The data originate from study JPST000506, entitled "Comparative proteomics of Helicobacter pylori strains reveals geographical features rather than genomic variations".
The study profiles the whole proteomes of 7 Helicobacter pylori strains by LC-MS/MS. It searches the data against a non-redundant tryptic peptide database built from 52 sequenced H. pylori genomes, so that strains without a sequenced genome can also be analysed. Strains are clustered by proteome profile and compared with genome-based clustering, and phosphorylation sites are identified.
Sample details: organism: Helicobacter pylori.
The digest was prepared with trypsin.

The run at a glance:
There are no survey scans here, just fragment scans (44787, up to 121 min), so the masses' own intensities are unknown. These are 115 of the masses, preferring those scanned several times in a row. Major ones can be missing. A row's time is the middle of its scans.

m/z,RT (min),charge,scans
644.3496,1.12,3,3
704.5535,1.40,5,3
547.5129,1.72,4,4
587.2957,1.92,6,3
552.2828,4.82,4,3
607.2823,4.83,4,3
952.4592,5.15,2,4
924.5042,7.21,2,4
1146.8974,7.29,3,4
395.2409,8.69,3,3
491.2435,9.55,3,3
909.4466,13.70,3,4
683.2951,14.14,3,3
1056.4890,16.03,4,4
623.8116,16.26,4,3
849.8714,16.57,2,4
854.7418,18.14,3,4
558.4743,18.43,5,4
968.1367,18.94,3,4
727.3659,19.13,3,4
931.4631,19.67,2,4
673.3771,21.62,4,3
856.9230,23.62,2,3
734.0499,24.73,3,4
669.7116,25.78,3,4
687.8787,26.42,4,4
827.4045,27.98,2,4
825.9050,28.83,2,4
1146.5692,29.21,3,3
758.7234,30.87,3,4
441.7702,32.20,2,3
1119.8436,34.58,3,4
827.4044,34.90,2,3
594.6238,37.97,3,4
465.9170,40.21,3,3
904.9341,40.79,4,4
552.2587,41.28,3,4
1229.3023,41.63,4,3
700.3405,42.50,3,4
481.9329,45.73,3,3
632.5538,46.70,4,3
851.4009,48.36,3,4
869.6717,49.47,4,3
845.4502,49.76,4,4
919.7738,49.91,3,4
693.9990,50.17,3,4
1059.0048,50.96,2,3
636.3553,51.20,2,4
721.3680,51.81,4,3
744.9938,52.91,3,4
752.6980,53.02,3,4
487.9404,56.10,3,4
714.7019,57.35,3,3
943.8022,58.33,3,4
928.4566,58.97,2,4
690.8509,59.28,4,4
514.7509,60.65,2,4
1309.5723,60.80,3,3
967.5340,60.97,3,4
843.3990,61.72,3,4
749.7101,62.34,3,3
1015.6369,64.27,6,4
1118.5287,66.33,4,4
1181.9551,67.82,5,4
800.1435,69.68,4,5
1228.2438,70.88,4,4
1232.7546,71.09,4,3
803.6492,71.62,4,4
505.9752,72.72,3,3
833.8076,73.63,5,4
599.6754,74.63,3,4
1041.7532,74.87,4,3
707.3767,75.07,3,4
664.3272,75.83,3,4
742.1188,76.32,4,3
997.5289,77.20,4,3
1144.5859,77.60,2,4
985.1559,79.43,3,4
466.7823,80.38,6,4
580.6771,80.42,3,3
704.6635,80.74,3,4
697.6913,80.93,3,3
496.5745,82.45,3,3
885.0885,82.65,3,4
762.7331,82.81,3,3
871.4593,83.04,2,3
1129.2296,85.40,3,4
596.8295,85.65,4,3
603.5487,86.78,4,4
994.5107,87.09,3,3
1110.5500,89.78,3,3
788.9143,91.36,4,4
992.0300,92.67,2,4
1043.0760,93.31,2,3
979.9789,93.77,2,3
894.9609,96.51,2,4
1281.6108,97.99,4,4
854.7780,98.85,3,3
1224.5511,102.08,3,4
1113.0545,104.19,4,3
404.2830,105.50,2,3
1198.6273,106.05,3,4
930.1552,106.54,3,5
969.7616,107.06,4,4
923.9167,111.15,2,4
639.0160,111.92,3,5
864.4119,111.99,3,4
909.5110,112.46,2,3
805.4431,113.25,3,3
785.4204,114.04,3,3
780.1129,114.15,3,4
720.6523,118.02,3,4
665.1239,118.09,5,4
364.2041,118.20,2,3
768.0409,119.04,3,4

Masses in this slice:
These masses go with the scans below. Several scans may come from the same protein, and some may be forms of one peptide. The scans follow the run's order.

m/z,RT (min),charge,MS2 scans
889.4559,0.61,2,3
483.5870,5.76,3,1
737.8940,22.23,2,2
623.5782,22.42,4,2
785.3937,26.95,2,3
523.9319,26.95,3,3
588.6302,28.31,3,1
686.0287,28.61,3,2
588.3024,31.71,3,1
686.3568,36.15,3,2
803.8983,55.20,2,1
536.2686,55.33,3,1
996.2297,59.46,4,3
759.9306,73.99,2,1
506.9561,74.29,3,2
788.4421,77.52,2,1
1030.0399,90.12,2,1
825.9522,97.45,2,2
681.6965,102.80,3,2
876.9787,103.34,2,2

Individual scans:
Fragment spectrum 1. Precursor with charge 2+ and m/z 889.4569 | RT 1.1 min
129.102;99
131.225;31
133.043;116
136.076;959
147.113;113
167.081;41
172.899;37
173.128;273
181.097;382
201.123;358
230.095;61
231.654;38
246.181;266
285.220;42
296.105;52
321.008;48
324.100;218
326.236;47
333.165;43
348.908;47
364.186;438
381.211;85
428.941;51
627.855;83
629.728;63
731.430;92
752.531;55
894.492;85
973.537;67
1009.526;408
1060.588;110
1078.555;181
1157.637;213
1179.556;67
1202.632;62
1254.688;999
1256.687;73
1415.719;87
Candidate peptides:
1. SLYC(+57.02)PPSLEGTVIDVK [99%]
From: Bifunctional DNA-directed RNA polymerase subunit beta-beta' (rpoBC, O25806)
Assigned peaks:
ion	m/z
y1+ +K	147.113
y2+ +V	246.181
y7+	731.430
y10+ +SLE	1060.588
y11+ +P	1157.637
y12+ +P	1254.688
y12++	627.855
b2+ +SL	201.123
b3+ +Y	364.186
y1-H2O+	129.102
a2+	173.128
int(YC(+57.02)-CO)	296.105
int(YC(+57.02))	324.100
immonium C(cam)	133.043
immonium Y	136.076

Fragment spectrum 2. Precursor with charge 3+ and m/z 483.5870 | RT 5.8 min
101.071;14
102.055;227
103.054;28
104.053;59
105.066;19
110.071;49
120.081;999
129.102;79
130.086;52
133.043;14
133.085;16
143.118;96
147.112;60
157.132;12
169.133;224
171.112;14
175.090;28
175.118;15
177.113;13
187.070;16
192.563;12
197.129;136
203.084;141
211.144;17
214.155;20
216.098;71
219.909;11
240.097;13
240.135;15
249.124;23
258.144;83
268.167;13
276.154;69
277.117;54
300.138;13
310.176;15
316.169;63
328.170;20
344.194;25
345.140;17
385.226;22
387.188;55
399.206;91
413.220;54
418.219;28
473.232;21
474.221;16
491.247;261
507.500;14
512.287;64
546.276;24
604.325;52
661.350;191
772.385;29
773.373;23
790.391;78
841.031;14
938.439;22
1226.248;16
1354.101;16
Candidate peptides:
1. MAIPVFEGISQEK [99%]
From: Bifunctional DNA-directed RNA polymerase subunit beta-beta' (rpoBC, O25806)
Assigned peaks:
ion	m/z
y1+ +K	147.112
y2+ +E	276.154
y4+ +SQ	491.247
y5+ +I	604.325
y6+ +G	661.350
y7+ +E	790.391
b2+ +MA	203.084
b3+ +I	316.169
b4+ +P	413.220
b5+ +V	512.287
y1-H2O+	129.102
y1-NH3+	130.086
y2-H2O+	258.144
y3-NH3+	387.188
y4-H2O+	473.232
y4-NH3+	474.221
y7-H2O+	772.385
a2+	175.090
a4+	385.226
int(GI-CO)	143.118
int(PV-CO)	169.133
int(GI)	171.112
int(EG)	187.070
int(PV)	197.129
int(IP)	211.144
int(SQ)	216.098
int(FE-CO)	249.124
int(FE)	277.117
int(PVF)	344.194
int(SQE)	345.140
immonium Q	101.071
immonium E	102.055
immonium M	104.053
immonium F	120.081

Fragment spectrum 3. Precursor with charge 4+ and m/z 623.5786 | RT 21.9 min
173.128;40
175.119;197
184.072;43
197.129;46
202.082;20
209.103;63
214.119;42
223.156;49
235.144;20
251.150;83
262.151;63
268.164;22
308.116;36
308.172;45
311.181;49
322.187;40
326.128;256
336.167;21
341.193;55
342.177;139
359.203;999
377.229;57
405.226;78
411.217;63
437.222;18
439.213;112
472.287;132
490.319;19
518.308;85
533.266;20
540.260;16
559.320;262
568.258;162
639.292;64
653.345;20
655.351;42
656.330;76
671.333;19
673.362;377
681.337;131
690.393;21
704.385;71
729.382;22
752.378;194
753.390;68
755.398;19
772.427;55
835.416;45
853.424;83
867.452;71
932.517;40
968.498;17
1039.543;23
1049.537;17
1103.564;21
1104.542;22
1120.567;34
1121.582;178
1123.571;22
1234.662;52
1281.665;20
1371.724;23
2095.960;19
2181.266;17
Candidate peptides:
1. MGHIELATPVAHIWYVNSLPSR [99%]
From: Bifunctional DNA-directed RNA polymerase subunit beta-beta' (rpoBC, O25806)
Assigned peaks:
ion	m/z
y1+ +R	175.119
y2+ +S	262.151
y3+ +P	359.203
y4+ +L	472.287
y5+ +S	559.320
y6+ +N	673.362
y7+ +V	772.427
y9+ +WY	1121.582
y10+ +I	1234.662
y11+ +H	1371.724
b3+ +MGH	326.128
b4+ +I	439.213
b5+ +E	568.258
b6+ +L	681.337
b7+ +A	752.378
b8+ +T	853.424
b10+ +PV	1049.537
b11+ +A	1120.567
y3-H2O+	341.193
y3-NH3+	342.177
y6-H2O+	655.351
y6-NH3+	656.330
y7-NH3+	755.398
y9-H2O+	1103.564
y9-NH3+	1104.542
b3-H2O+	308.116
b8-H2O+	835.416
a4+	411.217
a5+	540.260
a6+	653.345
int(NS-H2O)	184.072
int(PV)	197.129
int(NS)	202.082
int(AH)	209.103
int(VN)	214.119
int(HI-CO)	223.156
int(HI)	251.150
int(PVA)	268.164
int(GHI)	308.172
int(AHI)	322.187
int(PVAH)	405.226
int(PVAHI)	518.308
int(PVAHIW)	704.385

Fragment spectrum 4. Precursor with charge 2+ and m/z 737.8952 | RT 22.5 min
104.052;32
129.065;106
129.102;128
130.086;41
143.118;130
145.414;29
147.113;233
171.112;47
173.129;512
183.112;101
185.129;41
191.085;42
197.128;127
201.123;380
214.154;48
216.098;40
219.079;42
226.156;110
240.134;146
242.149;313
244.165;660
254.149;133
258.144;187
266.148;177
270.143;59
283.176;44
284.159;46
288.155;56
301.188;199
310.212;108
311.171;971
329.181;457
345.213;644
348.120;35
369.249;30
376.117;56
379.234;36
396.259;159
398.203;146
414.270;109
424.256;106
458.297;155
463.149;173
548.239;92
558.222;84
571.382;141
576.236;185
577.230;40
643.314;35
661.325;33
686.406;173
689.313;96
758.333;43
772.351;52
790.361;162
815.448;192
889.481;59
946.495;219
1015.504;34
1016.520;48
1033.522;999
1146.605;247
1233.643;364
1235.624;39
Candidate peptides:
1. AGISISMEDIITPK [99%]
From: Bifunctional DNA-directed RNA polymerase subunit beta-beta' (rpoBC, O25806)
Assigned peaks:
ion	m/z
y1+ +K	147.113
y2+ +P	244.165
y3+ +T	345.213
y4+ +I	458.297
y5+ +I	571.382
y6+ +D	686.406
y7+ +E	815.448
y8+ +M	946.495
y9+ +S	1033.522
y10+ +I	1146.605
y11+ +S	1233.643
b2+ +AG	129.065
b3+ +I	242.149
b4+ +S	329.181
y1-H2O+	129.102
y1-NH3+	130.086
y2-H2O+	226.156
y9-H2O+	1015.504
b4-H2O+	311.171
b5-H2O+	424.256
a3+	214.154
a4+	301.188
int(GI-CO)	143.118
int(GI)	171.112
int(IS-CO)	173.129
int(IS-H2O)	183.112
int(SM-CO)	191.085
int(IS)	201.123
int(SM)	219.079
int(GIS-H2O)	240.134
int(GIS)	258.144
int(SIS-H2O)	270.143
int(SIS)	288.155
int(SME)	348.120
int(MED)	376.117
int(SMED)	463.149
immonium M	104.052

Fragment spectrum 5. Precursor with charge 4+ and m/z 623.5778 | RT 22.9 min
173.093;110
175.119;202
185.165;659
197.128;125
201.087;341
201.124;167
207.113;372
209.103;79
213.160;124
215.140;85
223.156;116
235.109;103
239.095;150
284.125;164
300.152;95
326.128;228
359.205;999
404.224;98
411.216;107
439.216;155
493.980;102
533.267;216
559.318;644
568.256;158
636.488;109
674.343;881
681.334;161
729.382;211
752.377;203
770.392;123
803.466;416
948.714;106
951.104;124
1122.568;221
The same precursor as scan 3. The peaks in common include that scan's b3+, b4+, b5+, b6+, b7+, y1+, y3+ and y5+.
Candidate peptides:
1. MGHIELATPVAHIWYVNSLPSR [90%]
From: Bifunctional DNA-directed RNA polymerase subunit beta-beta' (rpoBC, O25806)
Assigned peaks:
ion	m/z
y1+ +R	175.119
y3+ +PS	359.205
y5+ +SL	559.318
b3+ +MGH	326.128
b4+ +I	439.216
b5+ +E	568.256
b6+ +L	681.334
b7+ +A	752.377
a4+	411.216

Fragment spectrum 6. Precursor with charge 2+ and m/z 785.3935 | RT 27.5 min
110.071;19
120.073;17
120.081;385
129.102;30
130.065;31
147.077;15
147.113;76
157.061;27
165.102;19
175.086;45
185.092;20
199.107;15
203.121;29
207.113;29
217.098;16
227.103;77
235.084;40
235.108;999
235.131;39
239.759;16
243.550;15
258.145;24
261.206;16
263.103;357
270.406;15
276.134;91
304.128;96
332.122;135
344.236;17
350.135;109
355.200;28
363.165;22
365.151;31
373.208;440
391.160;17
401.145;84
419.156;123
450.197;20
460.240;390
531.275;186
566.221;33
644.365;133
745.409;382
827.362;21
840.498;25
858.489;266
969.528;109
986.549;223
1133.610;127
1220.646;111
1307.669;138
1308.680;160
Candidate peptides:
1. DFSSFQLTLASPEK [99%]
From: Bifunctional DNA-directed RNA polymerase subunit beta-beta' (rpoBC, O25806)
Assigned peaks:
ion	m/z
y1+ +K	147.113
y3+ +PE	373.208
y4+ +S	460.240
y5+ +A	531.275
y6+ +L	644.365
y7+ +T	745.409
y8+ +L	858.489
y9+ +Q	986.549
y10+ +F	1133.610
y11+ +S	1220.646
y12+ +S	1307.669
b2+ +DF	263.103
b3+ +S	350.135
y1-H2O+	129.102
y2-H2O+	258.145
y3-H2O+	355.200
y9-NH3+	969.528
b3-H2O+	332.122
b4-H2O+	419.156
b5-H2O+	566.221
a2+	235.108
int(SP)	185.092
int(PE-CO)	199.107
int(PE)	227.103
int(FQ)	276.134
int(SFQ)	363.165
int(SSFQ)	450.197
immonium F	120.081
y12+ M+1	1308.680

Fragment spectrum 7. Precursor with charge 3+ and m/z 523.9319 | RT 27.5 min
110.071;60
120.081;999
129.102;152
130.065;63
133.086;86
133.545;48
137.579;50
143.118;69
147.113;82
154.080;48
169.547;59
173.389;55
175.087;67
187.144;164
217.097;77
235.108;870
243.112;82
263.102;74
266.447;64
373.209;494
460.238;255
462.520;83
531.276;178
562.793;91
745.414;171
Same neutral mass as scan 6, at another charge and at about the same time. Shared peaks include that scan's b2+, y1+, y3+, y4+, y5+ and y7+.
Candidate peptides:
1. DFSSFQLTLASPEK [90%]
From: Bifunctional DNA-directed RNA polymerase subunit beta-beta' (rpoBC, O25806)
Assigned peaks:
ion	m/z
y1+ +K	147.113
y3+ +PE	373.209
y4+ +S	460.238
y5+ +A	531.276
y7+ +TL	745.414
b2+ +DF	263.102
y1-H2O+	129.102
a2+	235.108
immonium F	120.081

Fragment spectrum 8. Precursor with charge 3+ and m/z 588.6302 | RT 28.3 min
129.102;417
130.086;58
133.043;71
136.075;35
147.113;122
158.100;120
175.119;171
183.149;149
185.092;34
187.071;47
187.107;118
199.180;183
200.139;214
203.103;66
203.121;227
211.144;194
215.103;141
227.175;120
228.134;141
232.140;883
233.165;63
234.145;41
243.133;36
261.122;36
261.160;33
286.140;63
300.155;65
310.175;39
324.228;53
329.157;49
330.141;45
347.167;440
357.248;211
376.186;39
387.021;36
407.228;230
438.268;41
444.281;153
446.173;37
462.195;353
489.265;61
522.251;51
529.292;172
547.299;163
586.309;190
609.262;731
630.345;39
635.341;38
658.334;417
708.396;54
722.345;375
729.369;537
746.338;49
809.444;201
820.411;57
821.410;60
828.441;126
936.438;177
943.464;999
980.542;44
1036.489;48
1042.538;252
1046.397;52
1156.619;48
Candidate peptides:
1. RMLQEAVDVLFDN(+0.98)GR [99%]
From: Bifunctional DNA-directed RNA polymerase subunit beta-beta' (rpoBC, O25806)
Assigned peaks:
ion	m/z
y1+ +R	175.119
y2+ +G	232.140
y3+ +N(+0.98)	347.167
y4+ +D	462.195
y5+ +F	609.262
y6+ +L	722.345
y7+ +V	821.410
y8+ +D	936.438
b4+	529.292
b5+ +E	658.334
b6+ +A	729.369
b7+ +V	828.441
b8+ +D	943.464
b9+ +V	1042.538
y3-H2O+	329.157
y3-NH3+	330.141
int(VD-CO)	187.107
int(VD)	215.103
int(LF-CO)	233.165
int(LF)	261.160
int(AVD)	286.140
int(EAV)	300.155
int(LFD)	376.186

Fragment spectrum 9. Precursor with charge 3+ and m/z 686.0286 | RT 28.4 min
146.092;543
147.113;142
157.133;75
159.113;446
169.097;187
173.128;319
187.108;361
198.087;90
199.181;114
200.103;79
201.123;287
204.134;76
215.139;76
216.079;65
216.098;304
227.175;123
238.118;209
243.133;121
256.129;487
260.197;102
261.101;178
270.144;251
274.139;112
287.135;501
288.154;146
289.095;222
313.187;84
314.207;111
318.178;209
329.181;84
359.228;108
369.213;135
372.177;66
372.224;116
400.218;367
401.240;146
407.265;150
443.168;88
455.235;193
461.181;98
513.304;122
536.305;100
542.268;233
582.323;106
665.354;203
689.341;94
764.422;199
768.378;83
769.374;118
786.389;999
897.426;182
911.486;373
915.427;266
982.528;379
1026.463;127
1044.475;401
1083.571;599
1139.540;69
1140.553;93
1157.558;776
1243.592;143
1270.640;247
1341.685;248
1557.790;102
Candidate peptides:
1. VSSLLSQAILEEPFSHNGK [99%]
From: Bifunctional DNA-directed RNA polymerase subunit beta-beta' (rpoBC, O25806)
Assigned peaks:
ion	m/z
y1+ +K	147.113
y2+ +G	204.134
y3+ +N	318.178
y4+ +H	455.235
y5+ +S	542.268
y6+ +F	689.341
y7+ +P	786.389
y8+ +E	915.427
y9+ +E	1044.475
y10+ +L	1157.558
y11+ +I	1270.640
y12+ +A	1341.685
b2+ +VS	187.108
b3+ +S	274.139
y7-H2O+	768.378
y8-H2O+	897.426
y9-H2O+	1026.463
y10-H2O+	1139.540
b2-H2O+	169.097
b3-H2O+	256.129
b4-H2O+	369.213
a2+	159.113
int(SL-CO)	173.128
int(SQ-H2O)	198.087
int(LL-CO)	199.181
int(QA)	200.103
int(SL)	201.123
int(LE-CO)	215.139
int(SQ)	216.098
int(LL)	227.175
int(LE)	243.133
int(SSL-H2O)	270.144
int(SQA)	287.135
int(SSL)	288.154
int(QAI)	313.187
int(SLL)	314.207
int(LSQ)	329.181
int(LEE)	372.177
int(LSQA)	400.218
int(SSLL)	401.240

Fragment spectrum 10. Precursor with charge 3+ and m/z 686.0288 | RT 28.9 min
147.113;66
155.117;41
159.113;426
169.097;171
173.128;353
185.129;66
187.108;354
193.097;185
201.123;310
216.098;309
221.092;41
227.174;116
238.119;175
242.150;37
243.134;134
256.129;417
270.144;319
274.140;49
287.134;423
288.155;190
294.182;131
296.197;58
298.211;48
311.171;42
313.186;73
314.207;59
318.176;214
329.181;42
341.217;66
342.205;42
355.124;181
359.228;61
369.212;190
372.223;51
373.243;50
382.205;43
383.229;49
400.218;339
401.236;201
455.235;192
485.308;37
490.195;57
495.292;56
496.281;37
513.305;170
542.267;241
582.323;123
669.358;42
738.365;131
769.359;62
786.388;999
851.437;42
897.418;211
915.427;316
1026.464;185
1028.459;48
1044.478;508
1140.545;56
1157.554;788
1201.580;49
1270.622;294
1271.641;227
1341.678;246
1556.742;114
Same precursor as scan 9. The peaks in common include scan 9's y3+, y4+, y5+, y7+, y8+, y9+, y10+ and y12+.
Candidate peptides:
1. VSSLLSQAILEEPFSHNGK [99%]
From: Bifunctional DNA-directed RNA polymerase subunit beta-beta' (rpoBC, O25806)
Assigned peaks:
ion	m/z
y1+ +K	147.113
y3+ +NG	318.176
y4+ +H	455.235
y5+ +S	542.267
y7+ +PF	786.388
y8+ +E	915.427
y9+ +E	1044.478
y10+ +L	1157.554
y12+ +AI	1341.678
b2+ +VS	187.108
b3+ +S	274.140
y7-NH3+	769.359
y8-H2O+	897.418
y9-H2O+	1026.464
b2-H2O+	169.097
b3-H2O+	256.129
b4-H2O+	369.212
a2+	159.113
int(SL-CO)	173.128
int(AI)	185.129
int(SL)	201.123
int(SQ)	216.098
int(LL)	227.174
int(LE)	243.134
int(SSL-H2O)	270.144
int(SQA)	287.134
int(SSL)	288.155
int(SLL-H2O)	296.197
int(AIL)	298.211
int(LSQ-H2O)	311.171
int(QAI)	313.186
int(SLL)	314.207
int(LSQ)	329.181
int(LSQA)	400.218
int(SSLL)	401.236

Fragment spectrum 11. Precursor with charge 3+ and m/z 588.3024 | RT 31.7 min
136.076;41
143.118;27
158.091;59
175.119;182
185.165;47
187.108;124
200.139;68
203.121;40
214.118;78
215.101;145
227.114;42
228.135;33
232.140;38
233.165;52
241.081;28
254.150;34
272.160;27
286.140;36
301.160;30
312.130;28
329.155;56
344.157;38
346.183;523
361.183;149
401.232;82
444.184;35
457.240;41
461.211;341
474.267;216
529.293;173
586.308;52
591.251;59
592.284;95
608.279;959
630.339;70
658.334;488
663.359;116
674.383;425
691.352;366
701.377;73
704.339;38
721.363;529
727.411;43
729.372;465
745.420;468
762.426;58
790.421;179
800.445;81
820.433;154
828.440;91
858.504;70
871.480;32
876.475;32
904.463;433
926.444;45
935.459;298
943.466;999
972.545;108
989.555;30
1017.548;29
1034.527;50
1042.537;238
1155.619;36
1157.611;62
Relative to scan 8, the neutral mass is about 0.98 Da lighter. Shared peaks include that scan's b4+, b5+, b6+, b7+, b8+, b9+, y1+ and y2+. Moved by the same mass: scan 8's y3+ to 346.183, y4+ to 461.211, y5+ to 608.279, y6+ to 721.363, y7+ to 820.433.
Candidate peptides:
1. RMLQEAVDVLFDNGR [99%]
From: Bifunctional DNA-directed RNA polymerase subunit beta-beta' (rpoBC, O25806)
Assigned peaks:
ion	m/z
y1+ +R	175.119
y2+ +G	232.140
y3+ +N	346.183
y4+ +D	461.211
y5+ +F	608.279
y6+ +L	721.363
y6++	361.183
y7+ +V	820.433
y8+ +D	935.459
y9+ +V	1034.527
b3+ +RML	401.232
b4+ +Q	529.293
b5+ +E	658.334
b6+ +A	729.372
b7+ +V	828.440
b8+ +D	943.466
b9+ +V	1042.537
b10+ +L	1155.619
y1-NH3+	158.091
y3-NH3+	329.155
y4-NH3+	444.184
y5-NH3+	591.251
y6-NH3+	704.339
b8-NH3+	926.444
a5+	630.339
a6+	701.377
a7+	800.445
int(VD-CO)	187.108
int(VD)	215.101
int(AVD)	286.140

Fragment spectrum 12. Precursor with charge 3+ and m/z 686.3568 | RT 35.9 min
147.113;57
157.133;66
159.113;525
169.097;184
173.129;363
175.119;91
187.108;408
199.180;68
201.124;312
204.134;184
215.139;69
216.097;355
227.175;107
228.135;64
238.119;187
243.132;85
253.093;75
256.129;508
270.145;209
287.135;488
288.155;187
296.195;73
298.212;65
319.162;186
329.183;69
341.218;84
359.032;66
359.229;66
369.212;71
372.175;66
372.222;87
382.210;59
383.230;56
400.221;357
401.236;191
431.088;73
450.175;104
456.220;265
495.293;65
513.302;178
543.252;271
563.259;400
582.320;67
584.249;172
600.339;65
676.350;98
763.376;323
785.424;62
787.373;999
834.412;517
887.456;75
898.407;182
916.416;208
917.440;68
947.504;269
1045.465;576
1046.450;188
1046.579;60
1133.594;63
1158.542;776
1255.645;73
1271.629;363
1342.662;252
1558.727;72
Compared with scan 10, this peptide measures about 0.98 Da heavier. Shared peaks include that scan's b2+ and y1+. Moved by the same mass: that scan's y3+ to 319.162, y4+ to 456.220, y5+ to 543.252, y7+ to 787.373, y8+ to 916.416.
Candidate peptides:
1. VSSLLSQAILEEPFSHN(+0.98)GK [99%]
From: Bifunctional DNA-directed RNA polymerase subunit beta-beta' (rpoBC, O25806)
Assigned peaks:
ion	m/z
y1+ +K	147.113
y2+ +G	204.134
y3+ +N(+0.98)	319.162
y4+ +H	456.220
y5+ +S	543.252
y7+ +PF	787.373
y8+ +E	916.416
y9+ +E	1045.465
y10+ +L	1158.542
y11+ +I	1271.629
y12+ +A	1342.662
b2+ +VS	187.108
y8-H2O+	898.407
b2-H2O+	169.097
b3-H2O+	256.129
b4-H2O+	369.212
a2+	159.113
int(SL-CO)	173.129
int(LL-CO)	199.180
int(SL)	201.124
int(LE-CO)	215.139
int(SQ)	216.097
int(LL)	227.175
int(LE)	243.132
int(HN(+0.98))	253.093
int(SSL-H2O)	270.145
int(SQA)	287.135
int(SSL)	288.155
int(AIL)	298.212
int(LSQ)	329.183
int(LEE)	372.175
int(LSQA)	400.221
int(PFSHN(+0.98))	584.249

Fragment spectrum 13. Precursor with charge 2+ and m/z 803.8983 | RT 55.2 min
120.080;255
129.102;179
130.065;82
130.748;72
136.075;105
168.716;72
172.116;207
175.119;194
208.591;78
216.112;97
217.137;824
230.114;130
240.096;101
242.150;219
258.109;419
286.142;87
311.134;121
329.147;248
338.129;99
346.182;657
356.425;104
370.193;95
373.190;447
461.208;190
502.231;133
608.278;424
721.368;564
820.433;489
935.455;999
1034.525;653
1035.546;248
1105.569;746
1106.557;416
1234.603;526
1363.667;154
Compared with scan 11, this peptide measures about 156.10 Da lighter. Shared peaks include scan 11's y1+, y3+, y4+, y5+, y6+, y7+, y8+ and y9+. Moved by the same mass: scan 11's b4+ to 373.190 (b3+ here), b5+ to 502.231 (b4+ here).
Candidate peptides:
1. MLQEAVDVLFDNGR [99%]
From: Bifunctional DNA-directed RNA polymerase subunit beta-beta' (rpoBC, O25806)
Assigned peaks:
ion	m/z
y1+ +R	175.119
y3+ +NG	346.182
y4+ +D	461.208
y5+ +F	608.278
y6+ +L	721.368
y7+ +V	820.433
y8+ +D	935.455
y9+ +V	1034.525
y10+ +A	1105.569
y11+ +E	1234.603
b3+ +MLQ	373.190
b4+ +E	502.231
a2+	217.137
int(QE-CO)	230.114
int(QE-H2O)	240.096
int(LQ)	242.150
int(QE)	258.109
int(QEA-H2O)	311.134
int(QEA)	329.147
immonium F	120.080

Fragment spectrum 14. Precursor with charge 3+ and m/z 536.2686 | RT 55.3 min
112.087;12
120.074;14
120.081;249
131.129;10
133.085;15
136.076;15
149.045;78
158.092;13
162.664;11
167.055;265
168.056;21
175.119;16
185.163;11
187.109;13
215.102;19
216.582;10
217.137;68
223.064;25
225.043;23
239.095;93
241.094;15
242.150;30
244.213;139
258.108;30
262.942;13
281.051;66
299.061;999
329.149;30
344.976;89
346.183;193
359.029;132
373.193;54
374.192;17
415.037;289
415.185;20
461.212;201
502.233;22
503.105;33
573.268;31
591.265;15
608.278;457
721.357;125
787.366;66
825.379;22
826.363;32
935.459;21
Same neutral mass as scan 13, in a different charge state and at about the same time. Shared peaks include scan 13's b3+, b4+, y1+, y3+, y4+, y5+, y6+ and y8+.
Candidate peptides:
1. MLQEAVDVLFDNGR [99%]
From: Bifunctional DNA-directed RNA polymerase subunit beta-beta' (rpoBC, O25806)
Assigned peaks:
ion	m/z
y1+ +R	175.119
y3+ +NG	346.183
y4+ +D	461.212
y5+ +F	608.278
y6+ +L	721.357
y8+ +DV	935.459
b3+ +MLQ	373.193
b4+ +E	502.233
b5+ +A	573.268
b7+ +VD	787.366
y1-NH3+	158.092
a2+	217.137
int(EAVD)	415.185
immonium R-NH3	112.087
immonium F	120.081

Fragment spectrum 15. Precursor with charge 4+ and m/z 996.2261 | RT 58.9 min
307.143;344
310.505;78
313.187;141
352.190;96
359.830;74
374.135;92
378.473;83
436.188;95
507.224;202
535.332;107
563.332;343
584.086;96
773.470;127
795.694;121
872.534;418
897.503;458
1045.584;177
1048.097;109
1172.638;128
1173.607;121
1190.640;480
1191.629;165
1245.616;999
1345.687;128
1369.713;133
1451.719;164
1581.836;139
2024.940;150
Candidate peptides:
1. AIQLHPLVC(+57.02)SAFNADFDGDQMAVHVPLSQEAIAEC(+57.02)K [90%]
From: Bifunctional DNA-directed RNA polymerase subunit beta-beta' (rpoBC, O25806)
Assigned peaks:
ion	m/z
y2+ +C(+57.02)K	307.143
y3+ +E	436.188
y4+ +A	507.224
y11+	1245.616
b3+ +AIQ	313.187
b5+ +LH	563.332
b7+ +PL	773.470
b8+ +V	872.534
b11+ +C(+57.02)SA	1190.640
b11-H2O+	1172.638
b11-NH3+	1173.607

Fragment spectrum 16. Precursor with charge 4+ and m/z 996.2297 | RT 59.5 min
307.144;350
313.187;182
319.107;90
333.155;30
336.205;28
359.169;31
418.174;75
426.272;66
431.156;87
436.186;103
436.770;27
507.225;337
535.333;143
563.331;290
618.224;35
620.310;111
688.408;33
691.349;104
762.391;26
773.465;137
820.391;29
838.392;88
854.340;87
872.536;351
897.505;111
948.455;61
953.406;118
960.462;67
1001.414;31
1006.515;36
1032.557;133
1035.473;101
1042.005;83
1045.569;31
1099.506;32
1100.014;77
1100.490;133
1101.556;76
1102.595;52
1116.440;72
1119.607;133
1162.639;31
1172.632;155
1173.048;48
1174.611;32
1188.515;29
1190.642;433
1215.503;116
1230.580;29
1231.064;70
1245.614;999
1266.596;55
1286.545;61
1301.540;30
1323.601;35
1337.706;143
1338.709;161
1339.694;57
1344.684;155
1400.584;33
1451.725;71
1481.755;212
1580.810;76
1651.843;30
The same precursor as scan 15. Shared peaks include scan 15's b5+, b7+, b8+, b11+, y2+, y3+, y4+ and y11+.
Candidate peptides:
1. AIQLHPLVC(+57.02)SAFNADFDGDQMAVHVPLSQEAIAEC(+57.02)K [99%]
From: Bifunctional DNA-directed RNA polymerase subunit beta-beta' (rpoBC, O25806)
Assigned peaks:
ion	m/z
y2+ +C(+57.02)K	307.144
y3+ +E	436.186
y4+ +A	507.225
y5+ +I	620.310
y6+ +A	691.349
y7+ +E	820.391
y8+ +Q	948.455
y9+ +S	1035.473
y11+ +PL	1245.614
y12+ +V	1344.684
y13+ +H	1481.755
y14+ +V	1580.810
y15+ +A	1651.843
y19++	1042.005
y20++ +D	1099.506
y21++ +F	1173.048
y22++ +D	1230.580
y34+++	1266.596
b3+ +AIQ	313.187
b4+ +L	426.272
b5+ +H	563.331
b7+ +PL	773.465
b8+ +V	872.536
b8++	436.770
b9+ +C(+57.02)	1032.557
b10+ +S	1119.607
b11+ +A	1190.642
b12+ +F	1337.706
b13+ +N	1451.725
b20++	1100.490
y3-H2O+	418.174
b11-H2O+	1172.632
a5+	535.333
a11+	1162.639
int(C(+57.02)SA)	319.107
int(AFN)	333.155
int(VHV)	336.205
y20++ M+1	1100.014
b12+ M+1	1338.709

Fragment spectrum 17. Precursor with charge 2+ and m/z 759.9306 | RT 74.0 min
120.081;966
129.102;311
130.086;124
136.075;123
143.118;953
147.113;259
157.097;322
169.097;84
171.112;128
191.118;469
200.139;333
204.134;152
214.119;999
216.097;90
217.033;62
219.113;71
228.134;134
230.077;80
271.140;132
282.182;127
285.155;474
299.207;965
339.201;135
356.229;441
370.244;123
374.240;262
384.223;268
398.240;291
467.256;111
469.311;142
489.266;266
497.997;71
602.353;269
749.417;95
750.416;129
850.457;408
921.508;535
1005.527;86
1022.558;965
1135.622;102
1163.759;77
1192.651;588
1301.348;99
Candidate peptides:
1. VGGIGITATFLDNLK [99%]
From: Bifunctional DNA-directed RNA polymerase subunit beta-beta' (rpoBC, O25806)
Assigned peaks:
ion	m/z
y1+ +K	147.113
y3+ +NL	374.240
y4+ +D	489.266
y5+ +L	602.353
y6+ +F	749.417
y7+ +T	850.457
y8+ +A	921.508
y9+ +T	1022.558
y10+ +I	1135.622
y11+ +G	1192.651
b2+ +VG	157.097
b3+ +G	214.119
b5+ +IG	384.223
y1-NH3+	130.086
y3-H2O+	356.229
y9-NH3+	1005.527
a2+	129.102
int(GI-CO)	143.118
int(GI)	171.112
int(NL-CO)	200.139
int(NL)	228.134
int(DN)	230.077
int(GGIG)	285.155
immonium F	120.081

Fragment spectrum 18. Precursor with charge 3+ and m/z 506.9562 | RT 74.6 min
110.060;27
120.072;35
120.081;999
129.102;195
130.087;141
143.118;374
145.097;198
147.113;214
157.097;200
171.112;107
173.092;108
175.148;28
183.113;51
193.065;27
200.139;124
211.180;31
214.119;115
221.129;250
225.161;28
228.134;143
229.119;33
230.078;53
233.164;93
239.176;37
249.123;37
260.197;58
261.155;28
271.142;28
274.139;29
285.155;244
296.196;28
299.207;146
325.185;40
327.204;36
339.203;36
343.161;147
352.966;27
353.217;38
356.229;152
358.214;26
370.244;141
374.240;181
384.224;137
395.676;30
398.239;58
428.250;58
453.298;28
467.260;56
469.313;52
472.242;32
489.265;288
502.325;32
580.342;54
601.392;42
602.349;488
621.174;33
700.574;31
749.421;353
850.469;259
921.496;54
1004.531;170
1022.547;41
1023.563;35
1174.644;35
Same neutral mass as scan 17, at another charge. Recurring here: that scan's y1+, y3+, y4+, y5+, y6+, y7+, y8+ and y9+.
Candidate peptides:
1. VGGIGITATFLDNLK [99%]
From: Bifunctional DNA-directed RNA polymerase subunit beta-beta' (rpoBC, O25806)
Assigned peaks:
ion	m/z
y1+ +K	147.113
y2+ +L	260.197
y3+ +N	374.240
y4+ +D	489.265
y5+ +L	602.349
y6+ +F	749.421
y7+ +T	850.469
y8+ +A	921.496
y9+ +T	1022.547
b2+ +VG	157.097
b3+ +G	214.119
b4+ +I	327.204
b5+ +G	384.224
y1-NH3+	130.087
y3-H2O+	356.229
y4-NH3+	472.242
y9-H2O+	1004.531
y11-H2O+	1174.644
b7-H2O+	580.342
a2+	129.102
a4+	299.207
int(GI-CO)	143.118
int(TA-CO)	145.097
int(GI)	171.112
int(TA)	173.092
int(NL-CO)	200.139
int(TF-CO)	221.129
int(NL)	228.134
int(LD)	229.119
int(DN)	230.078
int(TF)	249.123
int(TAT)	274.139
int(GGIG)	285.155
int(LDN)	343.161
immonium F	120.081

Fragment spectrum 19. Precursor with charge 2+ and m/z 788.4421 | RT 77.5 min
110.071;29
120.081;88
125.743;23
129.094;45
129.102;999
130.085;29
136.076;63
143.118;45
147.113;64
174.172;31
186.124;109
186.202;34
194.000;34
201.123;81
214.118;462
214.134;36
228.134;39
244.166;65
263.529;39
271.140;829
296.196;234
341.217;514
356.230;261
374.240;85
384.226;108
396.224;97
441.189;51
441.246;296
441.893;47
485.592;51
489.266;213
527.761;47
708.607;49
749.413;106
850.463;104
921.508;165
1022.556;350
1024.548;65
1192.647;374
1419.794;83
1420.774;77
Relative to scan 18, this peptide measures about 57.02 Da heavier. The peaks in common include that scan's y1+, y3+, y4+, y6+, y7+, y8+ and y9+. Moved by the same mass: scan 18's b2+ to 214.118, b3+ to 271.140, b4+ to 384.226, b5+ to 441.246.
Candidate peptides:
1. (+57.02)-VGGIGITATFLDNLK [90%]
From: Bifunctional DNA-directed RNA polymerase subunit beta-beta' (rpoBC, O25806)
Assigned peaks:
ion	m/z
y1+ +K	147.113
y3+ +NL	374.240
y4+ +D	489.266
y6+ +FL	749.413
y7+ +T	850.463
y8+ +A	921.508
y9+ +T	1022.556
y11+ +GI	1192.647
y14+ +GGI	1419.794
b2+ +(+57.02)-VG	214.118
b3+ +G	271.140
b4+ +I	384.226
b5+ +G	441.246
y1-NH3+	130.085
y3-H2O+	356.230
a1+	129.102
a2+	186.124
int(NL)	228.134
int(GIGI)	341.217
immonium F	120.081

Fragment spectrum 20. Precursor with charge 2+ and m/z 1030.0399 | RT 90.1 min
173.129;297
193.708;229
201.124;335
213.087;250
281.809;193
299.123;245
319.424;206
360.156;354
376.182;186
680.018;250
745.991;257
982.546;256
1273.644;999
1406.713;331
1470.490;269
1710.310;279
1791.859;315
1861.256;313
Candidate peptides:
1. SILPDFIPTDLWNRPM(+15.99)K [60%]
2. anything else [40%]
From: Bifunctional DNA-directed RNA polymerase subunit beta-beta' (rpoBC, O25806), if the peptide is right
Assigned peaks:
ion	m/z
y10+	1273.644
b2+ +SI	201.124
a2+	173.129
int(PDF)	360.156

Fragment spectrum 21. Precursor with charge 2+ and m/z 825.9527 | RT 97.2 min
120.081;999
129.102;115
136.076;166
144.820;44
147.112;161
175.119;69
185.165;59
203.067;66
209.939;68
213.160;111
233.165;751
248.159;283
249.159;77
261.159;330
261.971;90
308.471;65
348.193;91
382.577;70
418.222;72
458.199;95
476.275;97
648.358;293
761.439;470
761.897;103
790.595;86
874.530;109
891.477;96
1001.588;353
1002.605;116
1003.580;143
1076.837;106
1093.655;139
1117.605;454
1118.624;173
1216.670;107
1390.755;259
Candidate peptides:
1. LFSSVNEIITAIDTK [99%]
From: Bifunctional DNA-directed RNA polymerase subunit beta-beta' (rpoBC, O25806)
Assigned peaks:
ion	m/z
y1+ +K	147.112
y2+ +T	248.159
y4+ +ID	476.275
y6+ +TA	648.358
y7+ +I	761.439
y8+ +I	874.530
y9+ +E	1003.580
y10+ +N	1117.605
y11+ +V	1216.670
y13+ +SS	1390.755
b2+ +LF	261.159
b3+ +S	348.193
y1-H2O+	129.102
a2+	233.165
immonium F	120.081

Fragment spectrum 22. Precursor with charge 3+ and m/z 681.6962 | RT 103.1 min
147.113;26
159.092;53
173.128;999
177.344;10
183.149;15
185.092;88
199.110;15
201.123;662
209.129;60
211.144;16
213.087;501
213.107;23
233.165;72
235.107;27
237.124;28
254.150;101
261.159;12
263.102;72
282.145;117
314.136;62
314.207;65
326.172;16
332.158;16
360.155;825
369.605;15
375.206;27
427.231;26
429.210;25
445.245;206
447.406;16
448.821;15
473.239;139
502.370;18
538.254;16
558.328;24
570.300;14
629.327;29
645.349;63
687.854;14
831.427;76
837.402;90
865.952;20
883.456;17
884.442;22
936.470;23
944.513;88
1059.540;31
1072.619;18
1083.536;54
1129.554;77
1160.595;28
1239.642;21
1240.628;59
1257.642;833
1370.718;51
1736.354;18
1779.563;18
Candidate peptides:
1. SILPDFIPTDLWNRPMK [99%]
From: Bifunctional DNA-directed RNA polymerase subunit beta-beta' (rpoBC, O25806)
Assigned peaks:
ion	m/z
y1+ +K	147.113
y3+ +PM	375.206
y5+ +NR	645.349
y6+ +W	831.427
y7+ +L	944.513
y8+ +D	1059.540
y9+ +T	1160.595
y10+ +P	1257.642
y10++	629.327
y11+ +I	1370.718
b2+ +SI	201.123
b3+ +L	314.207
y10-H2O+	1239.642
y10-NH3+	1240.628
a2+	173.128
int(LP-CO)	183.149
int(PD-CO)	185.092
int(PT)	199.110
int(LP)	211.144
int(PD)	213.087
int(FI-CO)	233.165
int(DF-CO)	235.107
int(FI)	261.159
int(DF)	263.102
int(PTD)	314.136
int(LPD)	326.172
int(PDF)	360.155
int(LPDF)	473.239
immonium W	159.092

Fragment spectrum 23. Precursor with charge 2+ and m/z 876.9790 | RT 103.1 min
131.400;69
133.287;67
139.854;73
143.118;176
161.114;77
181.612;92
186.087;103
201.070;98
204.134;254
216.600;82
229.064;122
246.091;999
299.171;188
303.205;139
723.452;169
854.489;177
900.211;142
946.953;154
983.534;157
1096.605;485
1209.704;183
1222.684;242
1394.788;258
Candidate peptides:
1. MNIGQILEMHLGLVGK [99%]
From: Bifunctional DNA-directed RNA polymerase subunit beta-beta' (rpoBC, O25806)
Assigned peaks:
ion	m/z
y2+ +GK	204.134
y3+ +V	303.205
y7+	723.452
y8+ +M	854.489
y9+ +E	983.534
y10+ +L	1096.605
y11+ +I	1209.704
y13+ +GQ	1394.788
b2+ +MN	246.091
b2-NH3+	229.064
int(GQ)	186.087
int(IGQ)	299.171

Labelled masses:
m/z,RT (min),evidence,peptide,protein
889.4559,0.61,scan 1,SLYC(+57.02)PPSLEGTVIDVK,rpoBC
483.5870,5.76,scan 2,MAIPVFEGISQEK,rpoBC
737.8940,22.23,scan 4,AGISISMEDIITPK,rpoBC
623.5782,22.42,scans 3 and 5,MGHIELATPVAHIWYVNSLPSR,rpoBC
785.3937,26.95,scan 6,DFSSFQLTLASPEK,rpoBC
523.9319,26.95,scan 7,DFSSFQLTLASPEK,rpoBC
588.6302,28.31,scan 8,RMLQEAVDVLFDN(+0.98)GR,rpoBC
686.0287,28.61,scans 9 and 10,VSSLLSQAILEEPFSHNGK,rpoBC
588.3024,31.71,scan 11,RMLQEAVDVLFDNGR,rpoBC
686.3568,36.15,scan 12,VSSLLSQAILEEPFSHN(+0.98)GK,rpoBC
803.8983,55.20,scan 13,MLQEAVDVLFDNGR,rpoBC
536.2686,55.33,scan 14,MLQEAVDVLFDNGR,rpoBC
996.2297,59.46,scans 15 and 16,AIQLHPLVC(+57.02)SAFNADFDGDQMAVHVPLSQEAIAEC(+57.02)K,rpoBC
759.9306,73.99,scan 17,VGGIGITATFLDNLK,rpoBC
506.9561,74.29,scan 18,VGGIGITATFLDNLK,rpoBC
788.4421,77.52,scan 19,(+57.02)-VGGIGITATFLDNLK,rpoBC
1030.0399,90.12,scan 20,SILPDFIPTDLWNRPM(+15.99)K (uncertain),"rpoBC, if the peptide is right"
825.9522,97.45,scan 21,LFSSVNEIITAIDTK,rpoBC
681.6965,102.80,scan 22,SILPDFIPTDLWNRPMK,rpoBC
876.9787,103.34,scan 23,MNIGQILEMHLGLVGK,rpoBC

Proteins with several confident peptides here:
- Scans 1, 2, 3, 4, 5, 6, 7, 8, 9, 10, 11, 12, 13, 14, 15, 16, 17, 18, 19, 21, 22 and 23: 13 peptides of Bifunctional DNA-directed RNA polymerase subunit beta-beta' (rpoBC, O25806). These scans cover residues 927-942, 985-1003, 1135-1150, 1214-1226, 1395-1408, 1482-1503, 1686-1700, 1835-1870, 1915-1929, 1957-1973, 1987-2001 and 2011-2024 of its 2890 residues. Scan 20 may belong here too.